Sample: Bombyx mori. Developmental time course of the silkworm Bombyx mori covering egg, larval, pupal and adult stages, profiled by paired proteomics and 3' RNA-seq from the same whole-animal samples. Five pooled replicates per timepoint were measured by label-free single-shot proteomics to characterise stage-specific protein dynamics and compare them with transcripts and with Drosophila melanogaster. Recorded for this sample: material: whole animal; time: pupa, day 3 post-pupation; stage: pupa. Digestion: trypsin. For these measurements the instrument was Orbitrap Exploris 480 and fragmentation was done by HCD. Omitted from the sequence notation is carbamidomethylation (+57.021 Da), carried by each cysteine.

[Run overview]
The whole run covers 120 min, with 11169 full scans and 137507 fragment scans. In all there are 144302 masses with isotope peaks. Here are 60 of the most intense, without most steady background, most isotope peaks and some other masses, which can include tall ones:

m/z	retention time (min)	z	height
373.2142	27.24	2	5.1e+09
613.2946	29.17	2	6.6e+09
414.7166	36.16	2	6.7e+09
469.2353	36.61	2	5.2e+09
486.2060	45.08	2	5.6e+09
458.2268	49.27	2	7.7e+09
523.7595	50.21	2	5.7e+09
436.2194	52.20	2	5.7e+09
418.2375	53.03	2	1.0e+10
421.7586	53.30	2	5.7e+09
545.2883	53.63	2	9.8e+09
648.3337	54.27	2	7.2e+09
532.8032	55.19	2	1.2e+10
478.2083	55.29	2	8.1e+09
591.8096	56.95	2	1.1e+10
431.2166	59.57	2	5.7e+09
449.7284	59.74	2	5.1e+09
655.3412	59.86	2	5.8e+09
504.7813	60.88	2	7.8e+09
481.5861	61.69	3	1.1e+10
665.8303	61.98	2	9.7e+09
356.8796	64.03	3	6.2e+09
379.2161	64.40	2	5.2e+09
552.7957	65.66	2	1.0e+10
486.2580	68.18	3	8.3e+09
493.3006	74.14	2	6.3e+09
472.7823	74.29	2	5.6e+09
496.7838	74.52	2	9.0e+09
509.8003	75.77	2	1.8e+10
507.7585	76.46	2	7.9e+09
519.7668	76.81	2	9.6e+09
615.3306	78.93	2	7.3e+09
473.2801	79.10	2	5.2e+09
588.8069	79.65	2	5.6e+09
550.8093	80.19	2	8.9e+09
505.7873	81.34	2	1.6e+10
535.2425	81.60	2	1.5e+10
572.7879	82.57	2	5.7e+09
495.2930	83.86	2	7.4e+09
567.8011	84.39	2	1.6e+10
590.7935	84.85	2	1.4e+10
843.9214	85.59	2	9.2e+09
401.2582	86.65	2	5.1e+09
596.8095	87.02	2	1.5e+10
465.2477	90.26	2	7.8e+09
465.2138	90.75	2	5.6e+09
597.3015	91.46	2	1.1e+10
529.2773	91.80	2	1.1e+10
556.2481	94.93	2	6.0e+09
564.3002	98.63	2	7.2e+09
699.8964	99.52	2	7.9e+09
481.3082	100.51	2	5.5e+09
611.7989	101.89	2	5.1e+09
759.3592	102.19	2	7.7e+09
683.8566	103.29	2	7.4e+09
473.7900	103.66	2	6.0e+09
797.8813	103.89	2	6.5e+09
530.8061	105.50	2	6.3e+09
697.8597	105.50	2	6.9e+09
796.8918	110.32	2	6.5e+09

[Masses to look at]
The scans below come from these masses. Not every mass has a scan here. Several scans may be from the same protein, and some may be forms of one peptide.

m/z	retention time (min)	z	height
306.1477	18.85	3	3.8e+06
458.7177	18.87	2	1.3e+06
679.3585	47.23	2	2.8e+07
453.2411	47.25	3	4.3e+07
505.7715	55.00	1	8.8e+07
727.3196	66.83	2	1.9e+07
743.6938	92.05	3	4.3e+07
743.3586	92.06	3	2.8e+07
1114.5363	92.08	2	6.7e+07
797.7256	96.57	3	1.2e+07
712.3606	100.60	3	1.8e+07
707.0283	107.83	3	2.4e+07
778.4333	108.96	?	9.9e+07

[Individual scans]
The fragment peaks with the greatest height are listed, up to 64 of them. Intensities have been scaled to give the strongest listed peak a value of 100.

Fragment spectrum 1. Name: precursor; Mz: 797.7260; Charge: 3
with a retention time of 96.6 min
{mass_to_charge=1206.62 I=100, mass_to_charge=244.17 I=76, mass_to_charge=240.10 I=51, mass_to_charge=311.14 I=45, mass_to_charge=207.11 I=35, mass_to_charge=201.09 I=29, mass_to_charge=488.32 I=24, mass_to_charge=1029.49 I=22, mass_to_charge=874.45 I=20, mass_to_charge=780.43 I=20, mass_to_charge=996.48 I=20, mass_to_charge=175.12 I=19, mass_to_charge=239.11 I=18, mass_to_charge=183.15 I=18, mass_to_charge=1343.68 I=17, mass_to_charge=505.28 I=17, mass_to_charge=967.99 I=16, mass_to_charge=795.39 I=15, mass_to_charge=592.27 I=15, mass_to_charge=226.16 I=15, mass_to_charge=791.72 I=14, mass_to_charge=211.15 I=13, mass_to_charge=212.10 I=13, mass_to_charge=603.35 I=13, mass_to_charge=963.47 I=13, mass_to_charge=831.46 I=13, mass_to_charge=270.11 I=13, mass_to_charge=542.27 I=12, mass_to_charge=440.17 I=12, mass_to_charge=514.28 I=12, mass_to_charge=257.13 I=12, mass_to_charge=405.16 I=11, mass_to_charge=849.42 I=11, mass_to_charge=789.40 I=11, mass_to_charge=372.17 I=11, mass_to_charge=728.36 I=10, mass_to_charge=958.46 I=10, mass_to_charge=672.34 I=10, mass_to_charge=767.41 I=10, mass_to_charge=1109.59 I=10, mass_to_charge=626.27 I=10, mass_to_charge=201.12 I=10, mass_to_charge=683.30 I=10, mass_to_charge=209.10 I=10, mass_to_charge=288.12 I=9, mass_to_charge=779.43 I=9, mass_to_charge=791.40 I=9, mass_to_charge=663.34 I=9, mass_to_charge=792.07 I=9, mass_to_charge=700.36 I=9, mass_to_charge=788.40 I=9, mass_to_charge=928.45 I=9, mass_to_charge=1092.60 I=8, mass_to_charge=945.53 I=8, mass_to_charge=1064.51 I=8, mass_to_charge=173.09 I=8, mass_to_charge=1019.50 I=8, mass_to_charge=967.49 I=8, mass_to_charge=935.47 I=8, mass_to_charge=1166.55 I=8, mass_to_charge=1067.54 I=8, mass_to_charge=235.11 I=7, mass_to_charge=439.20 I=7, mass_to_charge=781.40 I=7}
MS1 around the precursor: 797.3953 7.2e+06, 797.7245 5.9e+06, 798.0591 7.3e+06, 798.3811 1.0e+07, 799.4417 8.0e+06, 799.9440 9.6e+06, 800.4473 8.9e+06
Peptide: QQAEWGIYAHPIFSQEGGFPK with an M+1 precursor
ID confidence: 99%
Source protein: Cytosolic beta-glucosidase (A0A8R2GBU8)
Peaks accounted for:
| m/z | ion |
|---|---|
| 1206.62 | y11 |
| 244.17 | y2 |
| 240.10 | b2-NH3 |
| 311.14 | b3-NH3 |
| 201.09 | internal AE |
| 1029.49 | b9-H2O |
| 874.45 | y16^2 |
| 996.48 | y9 |
| 239.11 | b2-H2O |
| 183.15 | internal PI-CO |
| 1343.68 | y12 |
| 505.28 | y5 |
| 967.99 | y17^2 iso1 |
| 795.39 | b7-H2O |
| 226.16 | y2-H2O |
| 791.72 | precursor-NH3^3 |
| 211.15 | internal PI |
| 963.47 | b17-NH3^2 |
| 440.17 | b4-NH3 |
| 257.13 | b2 |
| 849.42 | y8 |
| 789.40 | y14^2 |
| 372.17 | internal YAH |
| 958.46 | b8-H2O |
| 672.34 | y12^2 |
| 1109.59 | y10 |
| 626.27 | b5-NH3 |
| 209.10 | internal AH |
| 791.40 | precursor-H2O^3 |
| 663.34 | y12-H2O^2 |
| 173.09 | internal AE-CO |
| 967.49 | y17^2 |
| 1166.55 | b10-H2O |
| 1067.54 | y19^2 |
| 439.20 | b4-H2O |

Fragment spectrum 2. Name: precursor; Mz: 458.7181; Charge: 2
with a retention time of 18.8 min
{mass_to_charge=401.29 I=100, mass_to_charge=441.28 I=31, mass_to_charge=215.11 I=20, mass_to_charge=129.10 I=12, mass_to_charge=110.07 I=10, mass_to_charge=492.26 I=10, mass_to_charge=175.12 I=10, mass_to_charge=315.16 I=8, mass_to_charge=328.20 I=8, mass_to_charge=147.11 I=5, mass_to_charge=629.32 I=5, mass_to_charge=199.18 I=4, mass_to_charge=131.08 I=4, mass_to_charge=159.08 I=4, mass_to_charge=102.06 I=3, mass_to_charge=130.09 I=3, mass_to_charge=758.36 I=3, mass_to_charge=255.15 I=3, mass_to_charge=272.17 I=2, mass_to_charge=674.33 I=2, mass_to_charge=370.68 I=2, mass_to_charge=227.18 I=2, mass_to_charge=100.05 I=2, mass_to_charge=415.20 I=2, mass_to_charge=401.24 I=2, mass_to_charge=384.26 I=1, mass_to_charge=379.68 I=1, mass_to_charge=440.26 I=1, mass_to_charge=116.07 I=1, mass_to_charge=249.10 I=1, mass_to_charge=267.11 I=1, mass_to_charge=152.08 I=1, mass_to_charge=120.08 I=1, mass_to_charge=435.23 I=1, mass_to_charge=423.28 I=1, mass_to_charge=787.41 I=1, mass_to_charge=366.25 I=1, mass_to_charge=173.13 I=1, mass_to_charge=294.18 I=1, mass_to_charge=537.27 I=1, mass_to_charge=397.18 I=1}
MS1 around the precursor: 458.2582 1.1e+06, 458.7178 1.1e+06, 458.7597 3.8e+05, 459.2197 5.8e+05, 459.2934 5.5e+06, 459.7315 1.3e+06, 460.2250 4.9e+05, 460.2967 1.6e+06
Peptide: SAEHGYPR
ID confidence: 99%
Source protein: Cytosolic beta-glucosidase (A0A8R2GBU8)
Peaks accounted for:
| m/z | ion |
|---|---|
| 110.07 | imm. H |
| 492.26 | y4 |
| 175.12 | y1 |
| 315.16 | y5^2 |
| 629.32 | y5 |
| 131.08 | a2 |
| 159.08 | b2 |
| 102.06 | imm. E |
| 758.36 | y6 |
| 255.15 | y2-NH3 |
| 272.17 | y2 |
| 370.68 | y6-H2O^2 |
| 415.20 | y7^2 |
| 379.68 | y6^2 |
| 435.23 | y3 |

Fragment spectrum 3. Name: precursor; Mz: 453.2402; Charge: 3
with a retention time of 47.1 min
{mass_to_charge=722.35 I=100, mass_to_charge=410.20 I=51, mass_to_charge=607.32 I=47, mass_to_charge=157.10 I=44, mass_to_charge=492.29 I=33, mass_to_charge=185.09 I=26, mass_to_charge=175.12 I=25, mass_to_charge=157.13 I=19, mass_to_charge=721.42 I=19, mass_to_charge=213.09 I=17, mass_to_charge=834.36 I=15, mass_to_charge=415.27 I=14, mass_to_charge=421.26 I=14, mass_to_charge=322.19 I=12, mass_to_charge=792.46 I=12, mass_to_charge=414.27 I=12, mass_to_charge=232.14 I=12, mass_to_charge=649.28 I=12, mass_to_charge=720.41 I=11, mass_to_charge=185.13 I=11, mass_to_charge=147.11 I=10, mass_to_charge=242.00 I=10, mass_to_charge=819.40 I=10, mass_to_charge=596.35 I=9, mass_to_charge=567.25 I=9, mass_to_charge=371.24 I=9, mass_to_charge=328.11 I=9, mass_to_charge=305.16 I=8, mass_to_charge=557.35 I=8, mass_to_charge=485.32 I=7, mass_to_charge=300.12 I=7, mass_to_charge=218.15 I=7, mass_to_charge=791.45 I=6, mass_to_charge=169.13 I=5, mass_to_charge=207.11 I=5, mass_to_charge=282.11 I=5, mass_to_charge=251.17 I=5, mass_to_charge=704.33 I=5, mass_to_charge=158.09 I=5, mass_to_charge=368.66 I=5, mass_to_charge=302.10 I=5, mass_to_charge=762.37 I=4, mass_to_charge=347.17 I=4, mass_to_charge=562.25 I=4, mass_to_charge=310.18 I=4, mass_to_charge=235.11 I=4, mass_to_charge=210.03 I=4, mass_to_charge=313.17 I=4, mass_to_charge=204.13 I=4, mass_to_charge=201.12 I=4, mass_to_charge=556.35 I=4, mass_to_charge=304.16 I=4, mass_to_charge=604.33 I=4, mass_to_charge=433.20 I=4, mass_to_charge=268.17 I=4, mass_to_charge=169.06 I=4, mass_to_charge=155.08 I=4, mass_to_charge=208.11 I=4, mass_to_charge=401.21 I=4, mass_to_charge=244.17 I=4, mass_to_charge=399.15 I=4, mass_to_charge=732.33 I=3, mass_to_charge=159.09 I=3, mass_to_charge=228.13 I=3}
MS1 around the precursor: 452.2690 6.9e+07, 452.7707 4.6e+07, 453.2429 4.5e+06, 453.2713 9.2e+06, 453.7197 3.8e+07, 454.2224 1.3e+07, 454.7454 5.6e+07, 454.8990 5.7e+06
Peptide: TRLPQLSEEER
ID confidence: 90%
Source protein: Cytosolic beta-glucosidase (A0A8R2GBU8)
Peaks accounted for:
| m/z | ion |
|---|---|
| 175.12 | y1 |
| 649.28 | y5 |
| 596.35 | b5 |
| 371.24 | b3 |
| 158.09 | y1-NH3 |
| 762.37 | y6 |
| 562.25 | y4 |
| 304.16 | y2 |
| 433.20 | y3 |
Likely interfering peptide: SPDDAVFR (2+), giving b2 185.09, b3 300.12, y2 322.19, y3 421.26, y4 492.29, y5 607.32, y6 722.35, y7 819.40

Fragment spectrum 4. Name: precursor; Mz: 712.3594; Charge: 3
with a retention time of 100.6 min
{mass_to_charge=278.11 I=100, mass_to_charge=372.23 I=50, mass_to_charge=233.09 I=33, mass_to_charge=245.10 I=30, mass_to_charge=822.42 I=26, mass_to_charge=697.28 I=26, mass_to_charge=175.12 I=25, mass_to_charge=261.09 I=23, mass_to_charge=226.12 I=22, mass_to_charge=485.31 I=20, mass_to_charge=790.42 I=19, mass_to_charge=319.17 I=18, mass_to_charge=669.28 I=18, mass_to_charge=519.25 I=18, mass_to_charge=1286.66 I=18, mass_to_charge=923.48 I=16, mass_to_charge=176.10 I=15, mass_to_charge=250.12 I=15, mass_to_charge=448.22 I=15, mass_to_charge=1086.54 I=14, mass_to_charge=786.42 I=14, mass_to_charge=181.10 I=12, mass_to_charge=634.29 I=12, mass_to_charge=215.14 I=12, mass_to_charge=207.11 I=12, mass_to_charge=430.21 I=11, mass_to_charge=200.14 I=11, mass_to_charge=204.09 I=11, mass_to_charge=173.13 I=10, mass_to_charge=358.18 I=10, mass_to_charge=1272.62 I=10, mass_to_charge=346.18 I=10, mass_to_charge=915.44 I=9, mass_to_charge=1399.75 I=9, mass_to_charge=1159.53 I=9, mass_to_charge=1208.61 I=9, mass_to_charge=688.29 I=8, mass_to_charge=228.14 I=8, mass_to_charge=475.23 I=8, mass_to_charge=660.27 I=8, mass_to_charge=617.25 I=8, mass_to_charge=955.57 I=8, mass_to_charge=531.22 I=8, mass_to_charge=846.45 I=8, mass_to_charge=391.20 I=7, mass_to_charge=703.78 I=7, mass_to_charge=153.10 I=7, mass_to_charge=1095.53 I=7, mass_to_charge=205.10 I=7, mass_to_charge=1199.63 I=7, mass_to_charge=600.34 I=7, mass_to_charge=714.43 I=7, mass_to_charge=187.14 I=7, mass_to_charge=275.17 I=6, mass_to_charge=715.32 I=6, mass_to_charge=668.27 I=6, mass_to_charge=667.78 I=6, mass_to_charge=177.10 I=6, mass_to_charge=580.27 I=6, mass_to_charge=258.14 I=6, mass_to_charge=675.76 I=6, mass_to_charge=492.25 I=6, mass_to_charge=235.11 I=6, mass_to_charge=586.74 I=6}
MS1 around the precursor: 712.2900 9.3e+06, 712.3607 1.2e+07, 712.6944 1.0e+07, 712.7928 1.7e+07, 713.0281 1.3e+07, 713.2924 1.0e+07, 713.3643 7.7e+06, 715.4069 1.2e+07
Peptide: YNITPM(+15.99)ISLYHWDLPQK
ID confidence: 99%
Source protein: Cytosolic beta-glucosidase (A0A8R2GBU8)
Peaks accounted for:
| m/z | ion |
|---|---|
| 278.11 | b2 |
| 372.23 | y3 |
| 822.42 | y13^2 |
| 261.09 | b2-NH3 |
| 485.31 | y4 |
| 790.42 | y13-CH4SO^2 |
| 1286.66 | y10 |
| 923.48 | y7 |
| 250.12 | a2 |
| 1086.54 | y8 |
| 786.42 | y6 |
| 358.18 | internal PM(+15.99)I |
| 1399.75 | y11 |
| 391.20 | b3 |
| 1199.63 | y9 |
| 600.34 | y5 |
| 275.17 | y2 |
| 258.14 | y2-NH3 |
| 492.25 | b4 |

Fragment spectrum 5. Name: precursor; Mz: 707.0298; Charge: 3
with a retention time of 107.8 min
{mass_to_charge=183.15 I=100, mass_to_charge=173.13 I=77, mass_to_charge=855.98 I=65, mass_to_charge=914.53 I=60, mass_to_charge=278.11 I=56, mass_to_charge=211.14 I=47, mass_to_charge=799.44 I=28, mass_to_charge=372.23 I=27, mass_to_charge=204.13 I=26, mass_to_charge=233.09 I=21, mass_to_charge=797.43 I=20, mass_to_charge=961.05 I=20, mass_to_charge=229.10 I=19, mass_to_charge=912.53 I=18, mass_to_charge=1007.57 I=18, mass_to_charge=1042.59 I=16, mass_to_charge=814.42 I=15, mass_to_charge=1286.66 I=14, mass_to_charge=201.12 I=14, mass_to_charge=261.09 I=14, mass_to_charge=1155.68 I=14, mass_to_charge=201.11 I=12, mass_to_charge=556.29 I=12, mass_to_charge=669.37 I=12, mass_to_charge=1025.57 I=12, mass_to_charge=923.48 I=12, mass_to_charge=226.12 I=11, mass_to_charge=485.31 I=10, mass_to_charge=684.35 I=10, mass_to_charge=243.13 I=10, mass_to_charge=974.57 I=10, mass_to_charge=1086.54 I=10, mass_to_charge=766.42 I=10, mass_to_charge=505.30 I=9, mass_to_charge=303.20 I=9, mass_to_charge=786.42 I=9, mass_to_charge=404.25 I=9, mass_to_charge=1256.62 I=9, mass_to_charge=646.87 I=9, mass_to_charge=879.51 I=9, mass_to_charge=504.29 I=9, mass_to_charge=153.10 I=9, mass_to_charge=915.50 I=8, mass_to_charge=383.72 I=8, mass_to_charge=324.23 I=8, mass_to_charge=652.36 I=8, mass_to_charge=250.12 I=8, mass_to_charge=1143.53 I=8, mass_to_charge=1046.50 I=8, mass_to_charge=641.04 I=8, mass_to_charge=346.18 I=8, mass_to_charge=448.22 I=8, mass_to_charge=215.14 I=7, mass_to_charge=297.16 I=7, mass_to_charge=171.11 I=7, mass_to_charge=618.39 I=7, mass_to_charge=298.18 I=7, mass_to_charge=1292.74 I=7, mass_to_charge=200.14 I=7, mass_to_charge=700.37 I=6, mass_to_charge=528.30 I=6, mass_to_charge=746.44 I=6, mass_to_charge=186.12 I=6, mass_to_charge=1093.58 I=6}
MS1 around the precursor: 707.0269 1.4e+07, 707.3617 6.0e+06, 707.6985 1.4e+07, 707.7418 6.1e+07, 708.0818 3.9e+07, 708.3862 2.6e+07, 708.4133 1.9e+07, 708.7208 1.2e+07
Relative to scan 4, this peptide measures about 15.99 Da lighter. The peaks in common include scan 4's b2, y3, y4, y6, y7, y8 and y10. Shifted by that mass, divided by the ion's charge: that scan's y13^2 to 814.42.
Peptide: YNITPMISLYHWDLPQK
ID confidence: 99%
Source protein: Cytosolic beta-glucosidase (A0A8R2GBU8)
Peaks accounted for:
| m/z | ion |
|---|---|
| 278.11 | b2 |
| 372.23 | y3 |
| 814.42 | y13^2 |
| 1286.66 | y10 |
| 261.09 | b2-NH3 |
| 923.48 | y7 |
| 485.31 | y4 |
| 1086.54 | y8 |
| 786.42 | y6 |
| 250.12 | a2 |
| 700.37 | y11^2 |
Likely interfering peptide: SLPILGFTHLQPAQLTTVGK (3+), giving b2 201.12, y2 204.13, b3 298.18, y3 303.20, y4 404.25, y5 505.30, y6 618.39, y7 746.44, y9 914.53, y10 1042.59, y11 1155.68, y12 1292.74

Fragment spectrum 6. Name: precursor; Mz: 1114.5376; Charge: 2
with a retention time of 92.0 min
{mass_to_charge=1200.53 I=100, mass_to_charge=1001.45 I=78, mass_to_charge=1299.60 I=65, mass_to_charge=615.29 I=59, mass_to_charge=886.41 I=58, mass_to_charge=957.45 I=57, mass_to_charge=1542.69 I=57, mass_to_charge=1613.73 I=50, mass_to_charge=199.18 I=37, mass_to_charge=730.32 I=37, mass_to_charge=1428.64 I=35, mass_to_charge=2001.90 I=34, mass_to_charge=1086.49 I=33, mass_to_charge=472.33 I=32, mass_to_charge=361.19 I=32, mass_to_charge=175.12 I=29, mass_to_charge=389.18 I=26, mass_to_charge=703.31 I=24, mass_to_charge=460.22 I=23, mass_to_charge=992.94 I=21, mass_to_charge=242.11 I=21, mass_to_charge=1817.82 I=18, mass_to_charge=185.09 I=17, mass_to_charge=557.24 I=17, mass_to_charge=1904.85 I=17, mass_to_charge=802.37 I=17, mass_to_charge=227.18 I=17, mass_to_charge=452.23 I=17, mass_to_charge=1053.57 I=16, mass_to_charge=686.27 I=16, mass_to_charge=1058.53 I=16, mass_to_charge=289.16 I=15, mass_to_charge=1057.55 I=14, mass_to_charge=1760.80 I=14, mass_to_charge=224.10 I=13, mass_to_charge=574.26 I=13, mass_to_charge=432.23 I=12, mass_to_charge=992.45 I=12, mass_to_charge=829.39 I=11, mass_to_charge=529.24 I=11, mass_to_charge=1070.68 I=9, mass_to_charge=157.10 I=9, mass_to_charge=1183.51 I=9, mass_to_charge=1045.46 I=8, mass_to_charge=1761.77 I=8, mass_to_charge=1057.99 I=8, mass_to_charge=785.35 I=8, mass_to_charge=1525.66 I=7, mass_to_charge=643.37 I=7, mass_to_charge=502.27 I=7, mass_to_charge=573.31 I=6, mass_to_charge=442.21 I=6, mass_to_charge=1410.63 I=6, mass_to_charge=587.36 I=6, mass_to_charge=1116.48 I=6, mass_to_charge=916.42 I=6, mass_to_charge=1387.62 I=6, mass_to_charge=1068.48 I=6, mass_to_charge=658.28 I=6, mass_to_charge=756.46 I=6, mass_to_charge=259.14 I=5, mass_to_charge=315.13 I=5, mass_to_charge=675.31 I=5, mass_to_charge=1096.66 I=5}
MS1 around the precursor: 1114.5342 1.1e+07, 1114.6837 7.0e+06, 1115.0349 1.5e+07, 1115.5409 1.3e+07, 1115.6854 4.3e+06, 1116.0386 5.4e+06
Peptide: ILPSGFANEVNEAGVDYYNR
ID confidence: 99%
Source protein: Cytosolic beta-glucosidase (A0A8R2GBU8)
Peaks accounted for:
| m/z | ion |
|---|---|
| 1200.53 | y10 |
| 1001.45 | y18^2 |
| 1299.60 | y11 |
| 615.29 | y4 |
| 886.41 | y7 |
| 957.45 | y8 |
| 1542.69 | y13 |
| 1613.73 | y14 |
| 199.18 | a2 |
| 730.32 | y5 |
| 1428.64 | y12 |
| 2001.90 | y18 |
| 1086.49 | y9 |
| 175.12 | y1 |
| 389.18 | internal PSGF |
| 460.22 | internal PSGFA |
| 992.94 | y18-NH3^2 |
| 242.11 | internal PSG |
| 1817.82 | y16 |
| 185.09 | internal PS |
| 1904.85 | y17 |
| 227.18 | b2 |
| 452.23 | y3 |
| 289.16 | y2 |
| 1760.80 | y15 |
| 224.10 | internal PSG-H2O |
| 574.26 | internal PSGFAN |
| 992.45 | y18-H2O^2 |
| 829.39 | y6 |
| 157.10 | internal GV |
| 1183.51 | y10-NH3 |
| 1057.99 | y19^2 |
| 1525.66 | y13-NH3 |
| 1410.63 | y12-H2O |
| 1068.48 | y9-H2O |
| 315.13 | internal ANE |

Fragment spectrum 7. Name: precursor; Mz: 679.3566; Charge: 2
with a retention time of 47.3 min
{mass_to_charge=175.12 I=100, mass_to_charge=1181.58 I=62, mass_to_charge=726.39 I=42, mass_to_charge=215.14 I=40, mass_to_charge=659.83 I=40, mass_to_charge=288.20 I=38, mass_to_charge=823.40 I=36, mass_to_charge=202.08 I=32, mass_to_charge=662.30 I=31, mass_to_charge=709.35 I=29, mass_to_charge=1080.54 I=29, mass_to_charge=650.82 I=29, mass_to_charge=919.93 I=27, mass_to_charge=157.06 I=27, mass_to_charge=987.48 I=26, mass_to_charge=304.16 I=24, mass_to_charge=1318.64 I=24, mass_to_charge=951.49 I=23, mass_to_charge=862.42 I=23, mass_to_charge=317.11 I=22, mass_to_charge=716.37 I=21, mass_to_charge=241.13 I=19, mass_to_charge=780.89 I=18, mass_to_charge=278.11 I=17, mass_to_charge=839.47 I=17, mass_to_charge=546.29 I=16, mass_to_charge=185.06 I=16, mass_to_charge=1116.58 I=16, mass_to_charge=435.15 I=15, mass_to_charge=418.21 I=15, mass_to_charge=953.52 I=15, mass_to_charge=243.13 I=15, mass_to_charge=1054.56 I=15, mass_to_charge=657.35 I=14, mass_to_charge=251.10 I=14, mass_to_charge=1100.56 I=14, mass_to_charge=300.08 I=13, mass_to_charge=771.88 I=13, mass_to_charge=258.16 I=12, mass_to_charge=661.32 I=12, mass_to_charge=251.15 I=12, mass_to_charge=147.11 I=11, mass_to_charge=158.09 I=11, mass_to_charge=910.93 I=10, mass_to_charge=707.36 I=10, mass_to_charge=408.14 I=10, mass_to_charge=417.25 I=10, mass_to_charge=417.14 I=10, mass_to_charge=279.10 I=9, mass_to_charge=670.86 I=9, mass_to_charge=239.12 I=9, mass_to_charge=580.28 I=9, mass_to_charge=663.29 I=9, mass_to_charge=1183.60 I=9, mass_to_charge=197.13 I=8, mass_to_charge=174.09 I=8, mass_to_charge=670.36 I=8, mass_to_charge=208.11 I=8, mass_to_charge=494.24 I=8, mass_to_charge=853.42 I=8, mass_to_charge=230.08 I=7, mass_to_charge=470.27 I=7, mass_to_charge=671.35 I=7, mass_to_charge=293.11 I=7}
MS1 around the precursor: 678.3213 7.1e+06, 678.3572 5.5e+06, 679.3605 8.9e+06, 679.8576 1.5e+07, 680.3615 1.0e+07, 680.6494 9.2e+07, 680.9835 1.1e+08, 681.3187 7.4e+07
Peptide: TRLPQLSEEER
ID confidence: 90%
Source protein: Cytosolic beta-glucosidase (A0A8R2GBU8)
Peaks accounted for:
| m/z | ion |
|---|---|
| 175.12 | y1 |
| 987.48 | y8 |
| 304.16 | y2 |
| 241.13 | b2-NH3 |
| 1054.56 | b9 |
| 1100.56 | y9 |
| 258.16 | b2 |
| 158.09 | y1-NH3 |
| 1183.60 | b10 |
| 494.24 | y8^2 |

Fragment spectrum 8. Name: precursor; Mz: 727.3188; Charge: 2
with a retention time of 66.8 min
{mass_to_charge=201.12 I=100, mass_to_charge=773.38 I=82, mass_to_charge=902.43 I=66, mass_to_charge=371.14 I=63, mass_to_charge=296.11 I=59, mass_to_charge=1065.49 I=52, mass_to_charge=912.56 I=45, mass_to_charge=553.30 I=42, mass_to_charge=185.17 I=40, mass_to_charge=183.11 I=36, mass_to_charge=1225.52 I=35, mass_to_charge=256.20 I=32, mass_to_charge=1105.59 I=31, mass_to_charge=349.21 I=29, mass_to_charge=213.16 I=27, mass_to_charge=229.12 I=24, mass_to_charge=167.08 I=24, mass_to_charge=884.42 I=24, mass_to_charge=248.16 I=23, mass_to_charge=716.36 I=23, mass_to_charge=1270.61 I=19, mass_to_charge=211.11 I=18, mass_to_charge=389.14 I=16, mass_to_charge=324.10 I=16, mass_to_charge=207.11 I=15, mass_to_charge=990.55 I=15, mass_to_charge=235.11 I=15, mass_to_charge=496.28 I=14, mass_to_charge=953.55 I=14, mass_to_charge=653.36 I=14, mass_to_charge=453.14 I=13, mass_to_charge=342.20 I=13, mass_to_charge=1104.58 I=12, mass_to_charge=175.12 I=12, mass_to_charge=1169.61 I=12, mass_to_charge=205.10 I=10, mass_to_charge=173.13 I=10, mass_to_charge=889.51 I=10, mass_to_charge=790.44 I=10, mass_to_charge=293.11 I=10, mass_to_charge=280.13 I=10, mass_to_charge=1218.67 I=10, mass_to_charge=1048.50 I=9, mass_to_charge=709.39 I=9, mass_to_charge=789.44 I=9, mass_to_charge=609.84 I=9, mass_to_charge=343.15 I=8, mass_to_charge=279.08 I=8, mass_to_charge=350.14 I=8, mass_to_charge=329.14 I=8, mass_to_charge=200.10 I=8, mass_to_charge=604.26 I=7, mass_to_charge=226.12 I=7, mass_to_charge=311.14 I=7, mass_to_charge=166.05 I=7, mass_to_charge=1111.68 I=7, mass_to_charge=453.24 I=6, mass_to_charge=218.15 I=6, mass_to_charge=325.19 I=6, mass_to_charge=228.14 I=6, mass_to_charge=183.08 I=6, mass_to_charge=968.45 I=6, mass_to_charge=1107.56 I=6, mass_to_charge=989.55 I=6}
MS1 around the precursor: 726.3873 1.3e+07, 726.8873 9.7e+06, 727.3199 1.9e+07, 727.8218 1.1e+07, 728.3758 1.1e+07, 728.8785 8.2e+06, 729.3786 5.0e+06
Peptide: EVCYEGYGFTTK
ID confidence: 99%
Source protein: Cytosolic beta-glucosidase (A0A8R2GBU8)
Peaks accounted for:
| m/z | ion |
|---|---|
| 201.12 | a2 |
| 773.38 | y7 |
| 902.43 | y8 |
| 371.14 | b3-H2O |
| 296.11 | internal CY-CO |
| 1065.49 | y9 |
| 553.30 | y5 |
| 1225.52 | y10 |
| 349.21 | y3 |
| 229.12 | b2 |
| 884.42 | y8-H2O |
| 248.16 | y2 |
| 716.36 | y6 |
| 211.11 | b2-H2O |
| 324.10 | internal CY |
| 496.28 | y4 |
| 453.14 | internal CYE |
| 205.10 | internal GF |
| 293.11 | internal YE |
| 350.14 | internal YEG |
| 604.26 | y10-H2O^2 |

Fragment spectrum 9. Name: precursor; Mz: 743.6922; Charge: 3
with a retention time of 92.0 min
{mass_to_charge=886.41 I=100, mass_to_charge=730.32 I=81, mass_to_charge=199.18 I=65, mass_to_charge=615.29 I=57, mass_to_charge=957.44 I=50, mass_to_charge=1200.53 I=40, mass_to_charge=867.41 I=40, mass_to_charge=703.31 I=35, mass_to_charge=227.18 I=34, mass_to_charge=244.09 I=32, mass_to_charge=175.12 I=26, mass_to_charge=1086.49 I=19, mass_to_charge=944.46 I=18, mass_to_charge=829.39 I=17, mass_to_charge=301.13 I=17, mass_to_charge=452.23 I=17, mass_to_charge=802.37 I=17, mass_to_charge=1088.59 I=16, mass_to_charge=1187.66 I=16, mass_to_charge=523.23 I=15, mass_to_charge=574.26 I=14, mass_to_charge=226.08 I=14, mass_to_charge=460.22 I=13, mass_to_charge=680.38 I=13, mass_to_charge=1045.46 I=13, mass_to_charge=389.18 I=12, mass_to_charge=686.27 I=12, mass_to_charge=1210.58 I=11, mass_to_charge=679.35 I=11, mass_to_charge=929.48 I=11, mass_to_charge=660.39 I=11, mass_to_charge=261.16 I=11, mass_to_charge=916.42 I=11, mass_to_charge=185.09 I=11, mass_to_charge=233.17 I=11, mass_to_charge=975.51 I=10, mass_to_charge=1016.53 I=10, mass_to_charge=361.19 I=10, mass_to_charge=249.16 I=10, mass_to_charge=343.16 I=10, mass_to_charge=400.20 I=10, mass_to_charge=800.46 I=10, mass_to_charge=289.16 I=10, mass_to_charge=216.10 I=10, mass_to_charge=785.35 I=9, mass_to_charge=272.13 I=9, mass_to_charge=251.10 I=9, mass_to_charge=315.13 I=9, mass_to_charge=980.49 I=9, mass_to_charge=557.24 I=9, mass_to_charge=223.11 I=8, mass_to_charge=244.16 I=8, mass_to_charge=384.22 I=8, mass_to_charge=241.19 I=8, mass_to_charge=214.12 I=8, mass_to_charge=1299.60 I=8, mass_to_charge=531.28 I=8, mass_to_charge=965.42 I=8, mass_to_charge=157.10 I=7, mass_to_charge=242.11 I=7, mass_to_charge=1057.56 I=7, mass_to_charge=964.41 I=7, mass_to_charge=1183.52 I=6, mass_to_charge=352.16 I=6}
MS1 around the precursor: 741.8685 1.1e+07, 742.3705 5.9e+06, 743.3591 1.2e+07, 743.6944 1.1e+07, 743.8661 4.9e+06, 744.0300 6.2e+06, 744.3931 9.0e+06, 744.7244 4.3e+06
Peptide: ILPSGFANEVNEAGVDYYNR with an M+1 precursor
ID confidence: 98%
Source protein: Cytosolic beta-glucosidase (A0A8R2GBU8)
Peaks accounted for:
| m/z | ion |
|---|---|
| 886.41 | y7 |
| 730.32 | y5 |
| 199.18 | a2 |
| 615.29 | y4 |
| 957.44 | y8 |
| 1200.53 | y10 |
| 227.18 | b2 |
| 244.09 | internal NE |
| 175.12 | y1 |
| 1086.49 | y9 |
| 829.39 | y6 |
| 452.23 | y3 |
| 574.26 | internal PSGFAN |
| 226.08 | internal NE-H2O |
| 460.22 | internal PSGFA |
| 389.18 | internal PSGF |
| 929.48 | b9 |
| 185.09 | internal PS |
| 343.16 | internal NEV |
| 289.16 | y2 |
| 216.10 | internal NE-CO |
| 272.13 | y2-NH3 |
| 315.13 | internal ANE |
| 214.12 | internal VN |
| 1299.60 | y11 |
| 157.10 | internal GV |
| 242.11 | internal PSG |
| 1183.52 | y10-NH3 |

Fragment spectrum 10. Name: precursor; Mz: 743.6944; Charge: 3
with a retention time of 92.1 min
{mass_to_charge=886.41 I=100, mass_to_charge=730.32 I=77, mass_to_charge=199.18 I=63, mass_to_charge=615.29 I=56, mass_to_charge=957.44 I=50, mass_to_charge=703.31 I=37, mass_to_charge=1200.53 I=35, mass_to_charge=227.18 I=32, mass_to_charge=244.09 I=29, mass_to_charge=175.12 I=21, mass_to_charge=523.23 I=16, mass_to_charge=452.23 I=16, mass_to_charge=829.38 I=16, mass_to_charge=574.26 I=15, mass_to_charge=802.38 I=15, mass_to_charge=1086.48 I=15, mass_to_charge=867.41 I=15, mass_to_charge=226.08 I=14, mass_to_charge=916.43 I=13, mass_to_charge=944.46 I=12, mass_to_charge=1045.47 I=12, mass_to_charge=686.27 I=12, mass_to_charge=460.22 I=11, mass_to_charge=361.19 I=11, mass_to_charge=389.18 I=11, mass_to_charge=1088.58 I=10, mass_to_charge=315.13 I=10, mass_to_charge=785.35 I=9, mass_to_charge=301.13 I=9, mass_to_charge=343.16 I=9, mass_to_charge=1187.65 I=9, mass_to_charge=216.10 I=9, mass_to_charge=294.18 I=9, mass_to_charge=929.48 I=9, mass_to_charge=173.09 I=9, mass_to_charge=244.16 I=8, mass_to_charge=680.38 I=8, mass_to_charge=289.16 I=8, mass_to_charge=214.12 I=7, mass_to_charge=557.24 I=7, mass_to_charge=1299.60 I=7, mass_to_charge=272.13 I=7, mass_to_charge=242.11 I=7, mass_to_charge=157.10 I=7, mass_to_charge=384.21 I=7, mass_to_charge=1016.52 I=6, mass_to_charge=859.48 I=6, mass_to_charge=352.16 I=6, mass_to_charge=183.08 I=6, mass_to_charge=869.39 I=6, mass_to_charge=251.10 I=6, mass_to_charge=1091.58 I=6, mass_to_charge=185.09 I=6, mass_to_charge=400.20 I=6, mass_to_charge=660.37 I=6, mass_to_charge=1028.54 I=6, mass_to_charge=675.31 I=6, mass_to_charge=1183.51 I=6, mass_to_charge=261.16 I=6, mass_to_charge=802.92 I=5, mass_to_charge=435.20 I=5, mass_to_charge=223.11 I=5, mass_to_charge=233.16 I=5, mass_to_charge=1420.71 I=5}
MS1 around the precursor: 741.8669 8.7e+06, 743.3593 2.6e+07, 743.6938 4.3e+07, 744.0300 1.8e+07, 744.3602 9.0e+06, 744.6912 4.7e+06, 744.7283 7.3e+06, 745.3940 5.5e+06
Peptide: ILPSGFANEVNEAGVDYYNR with an M+1 precursor
ID confidence: 99%
Source protein: Cytosolic beta-glucosidase (A0A8R2GBU8)
Peaks accounted for:
| m/z | ion |
|---|---|
| 886.41 | y7 |
| 730.32 | y5 |
| 199.18 | a2 |
| 615.29 | y4 |
| 957.44 | y8 |
| 1200.53 | y10 |
| 227.18 | b2 |
| 244.09 | internal NE |
| 175.12 | y1 |
| 452.23 | y3 |
| 829.38 | y6 |
| 574.26 | internal PSGFAN |
| 1086.48 | y9 |
| 226.08 | internal NE-H2O |
| 460.22 | internal PSGFA |
| 389.18 | internal PSGF |
| 315.13 | internal ANE |
| 343.16 | internal NEV |
| 216.10 | internal NE-CO |
| 929.48 | b9 |
| 289.16 | y2 |
| 214.12 | internal VN |
| 1299.60 | y11 |
| 242.11 | internal PSG |
| 157.10 | internal GV |
| 869.39 | y7-NH3 |
| 185.09 | internal PS |
| 1028.54 | b10 |
| 1183.51 | y10-NH3 |
| 435.20 | y3-NH3 |

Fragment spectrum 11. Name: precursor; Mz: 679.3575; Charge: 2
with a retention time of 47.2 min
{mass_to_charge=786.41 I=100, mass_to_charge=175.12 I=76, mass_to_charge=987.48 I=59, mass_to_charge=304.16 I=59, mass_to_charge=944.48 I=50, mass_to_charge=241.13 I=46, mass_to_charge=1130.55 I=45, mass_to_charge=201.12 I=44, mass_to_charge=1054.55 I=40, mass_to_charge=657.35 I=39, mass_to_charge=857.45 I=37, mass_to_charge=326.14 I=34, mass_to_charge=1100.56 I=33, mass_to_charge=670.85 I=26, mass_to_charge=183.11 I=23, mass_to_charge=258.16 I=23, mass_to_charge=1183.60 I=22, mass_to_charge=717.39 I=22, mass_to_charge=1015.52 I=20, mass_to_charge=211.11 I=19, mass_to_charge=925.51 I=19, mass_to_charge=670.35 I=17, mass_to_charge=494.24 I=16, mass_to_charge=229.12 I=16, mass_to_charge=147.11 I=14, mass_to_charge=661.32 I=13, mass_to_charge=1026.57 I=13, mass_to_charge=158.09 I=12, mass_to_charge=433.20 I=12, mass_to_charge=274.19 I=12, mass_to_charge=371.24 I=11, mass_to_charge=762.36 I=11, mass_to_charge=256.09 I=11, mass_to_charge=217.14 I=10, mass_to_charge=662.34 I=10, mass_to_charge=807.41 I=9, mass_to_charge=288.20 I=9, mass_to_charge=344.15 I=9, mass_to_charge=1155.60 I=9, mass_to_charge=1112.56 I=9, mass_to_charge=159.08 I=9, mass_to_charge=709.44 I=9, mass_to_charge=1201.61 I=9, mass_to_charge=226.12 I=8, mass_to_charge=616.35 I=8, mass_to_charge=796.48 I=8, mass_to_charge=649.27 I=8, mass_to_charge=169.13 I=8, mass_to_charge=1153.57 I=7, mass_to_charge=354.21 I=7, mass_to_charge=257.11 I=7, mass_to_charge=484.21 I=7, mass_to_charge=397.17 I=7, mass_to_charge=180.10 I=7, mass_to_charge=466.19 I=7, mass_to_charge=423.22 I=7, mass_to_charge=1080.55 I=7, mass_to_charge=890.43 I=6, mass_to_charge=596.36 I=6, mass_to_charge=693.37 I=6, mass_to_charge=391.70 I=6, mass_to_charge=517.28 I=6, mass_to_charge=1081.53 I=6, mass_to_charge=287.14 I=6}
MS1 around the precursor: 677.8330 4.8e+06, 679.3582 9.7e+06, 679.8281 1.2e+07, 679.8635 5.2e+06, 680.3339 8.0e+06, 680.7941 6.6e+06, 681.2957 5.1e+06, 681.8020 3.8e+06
Same neutral mass as scan 3, in a different charge state and at about the same time. Shared peaks include that scan's b3, b5, y1, y2, y3, y5 and y6.
Peptide: TRLPQLSEEER
ID confidence: 99%
Source protein: Cytosolic beta-glucosidase (A0A8R2GBU8)
Peaks accounted for:
| m/z | ion |
|---|---|
| 175.12 | y1 |
| 987.48 | y8 |
| 304.16 | y2 |
| 241.13 | b2-NH3 |
| 201.12 | internal LS |
| 1054.55 | b9 |
| 1100.56 | y9 |
| 670.85 | precursor-NH3^2 |
| 183.11 | internal LS-H2O |
| 258.16 | b2 |
| 1183.60 | b10 |
| 925.51 | b8 |
| 670.35 | precursor-H2O^2 |
| 494.24 | y8^2 |
| 158.09 | y1-NH3 |
| 433.20 | y3 |
| 371.24 | b3 |
| 762.36 | y6 |
| 1155.60 | a10 |
| 709.44 | b6 |
| 226.12 | internal PQ |
| 796.48 | b7 |
| 649.27 | y5 |
| 354.21 | b3-NH3 |
| 890.43 | y7 |
| 596.36 | b5 |
| 287.14 | y2-NH3 |

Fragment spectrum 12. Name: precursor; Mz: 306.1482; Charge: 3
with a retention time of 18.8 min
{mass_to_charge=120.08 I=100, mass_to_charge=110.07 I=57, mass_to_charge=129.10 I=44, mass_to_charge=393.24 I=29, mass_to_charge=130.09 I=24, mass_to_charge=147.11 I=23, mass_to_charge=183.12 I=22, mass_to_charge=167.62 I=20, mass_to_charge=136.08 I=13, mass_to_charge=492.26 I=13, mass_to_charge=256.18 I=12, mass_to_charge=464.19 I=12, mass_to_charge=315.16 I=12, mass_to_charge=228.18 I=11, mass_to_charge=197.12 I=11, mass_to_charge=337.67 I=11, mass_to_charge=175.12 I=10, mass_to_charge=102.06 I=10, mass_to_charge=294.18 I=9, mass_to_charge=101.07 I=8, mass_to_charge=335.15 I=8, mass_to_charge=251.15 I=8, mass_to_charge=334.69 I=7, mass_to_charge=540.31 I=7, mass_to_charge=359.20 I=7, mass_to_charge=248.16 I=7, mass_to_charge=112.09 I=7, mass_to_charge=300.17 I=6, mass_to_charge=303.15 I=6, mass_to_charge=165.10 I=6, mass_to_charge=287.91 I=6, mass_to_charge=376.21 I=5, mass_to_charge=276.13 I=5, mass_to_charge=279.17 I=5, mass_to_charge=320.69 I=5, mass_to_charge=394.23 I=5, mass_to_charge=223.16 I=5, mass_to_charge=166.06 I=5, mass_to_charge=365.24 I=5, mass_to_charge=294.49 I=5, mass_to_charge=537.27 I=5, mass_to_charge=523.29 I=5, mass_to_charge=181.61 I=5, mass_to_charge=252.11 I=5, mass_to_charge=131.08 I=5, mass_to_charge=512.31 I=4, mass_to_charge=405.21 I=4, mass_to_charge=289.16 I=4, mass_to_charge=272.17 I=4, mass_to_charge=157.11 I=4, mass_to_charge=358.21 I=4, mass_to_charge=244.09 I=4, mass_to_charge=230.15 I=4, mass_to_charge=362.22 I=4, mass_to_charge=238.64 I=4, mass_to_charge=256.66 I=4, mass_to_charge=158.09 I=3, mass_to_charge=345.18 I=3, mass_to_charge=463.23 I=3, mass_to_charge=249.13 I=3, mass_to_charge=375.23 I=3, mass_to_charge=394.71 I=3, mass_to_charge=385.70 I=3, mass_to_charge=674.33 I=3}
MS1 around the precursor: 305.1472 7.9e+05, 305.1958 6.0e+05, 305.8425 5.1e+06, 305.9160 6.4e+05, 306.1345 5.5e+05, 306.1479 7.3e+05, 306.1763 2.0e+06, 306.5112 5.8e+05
Same neutral mass as scan 2, in a different charge state and at about the same time. Shared peaks include scan 2's y1, y2, y4 and y5^2.
Peptide: SAEHGYPR
ID confidence: 95%
Source protein: Cytosolic beta-glucosidase (A0A8R2GBU8)
Peaks accounted for:
| m/z | ion |
|---|---|
| 110.07 | imm. H |
| 136.08 | imm. Y |
| 492.26 | y4 |
| 464.19 | b5-H2O |
| 315.16 | y5^2 |
| 175.12 | y1 |
| 102.06 | imm. E |
| 112.09 | imm. R-NH3 |
| 131.08 | a2 |
| 272.17 | y2 |
| 157.11 | y1-H2O |
| 158.09 | y1-NH3 |

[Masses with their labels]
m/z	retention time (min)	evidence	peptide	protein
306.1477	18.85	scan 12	SAEHGYPR	Cytosolic beta-glucosidase (A0A8R2GBU8)
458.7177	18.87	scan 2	SAEHGYPR	Cytosolic beta-glucosidase (A0A8R2GBU8)
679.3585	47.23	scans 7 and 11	TRLPQLSEEER	Cytosolic beta-glucosidase (A0A8R2GBU8)
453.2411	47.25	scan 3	TRLPQLSEEER	Cytosolic beta-glucosidase (A0A8R2GBU8)
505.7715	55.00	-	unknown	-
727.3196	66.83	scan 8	EVCYEGYGFTTK	Cytosolic beta-glucosidase (A0A8R2GBU8)
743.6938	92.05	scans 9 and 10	ILPSGFANEVNEAGVDYYNR with an M+1 precursor	Cytosolic beta-glucosidase (A0A8R2GBU8)
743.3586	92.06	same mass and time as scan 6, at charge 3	ILPSGFANEVNEAGVDYYNR	Cytosolic beta-glucosidase (A0A8R2GBU8)
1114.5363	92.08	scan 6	ILPSGFANEVNEAGVDYYNR	Cytosolic beta-glucosidase (A0A8R2GBU8)
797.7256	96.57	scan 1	QQAEWGIYAHPIFSQEGGFPK with an M+1 precursor	Cytosolic beta-glucosidase (A0A8R2GBU8)
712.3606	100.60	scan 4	YNITPM(+15.99)ISLYHWDLPQK	Cytosolic beta-glucosidase (A0A8R2GBU8)
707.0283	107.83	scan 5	YNITPMISLYHWDLPQK	Cytosolic beta-glucosidase (A0A8R2GBU8)
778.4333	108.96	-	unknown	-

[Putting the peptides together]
- Scans 1, 2, 3, 4, 5, 6, 7, 8, 9, 10, 11 and 12: 6 peptides of Cytosolic beta-glucosidase (A0A8R2GBU8). These scans cover residues 105-124, 132-148, 190-201, 262-282 and 292-310 of its 1015 residues.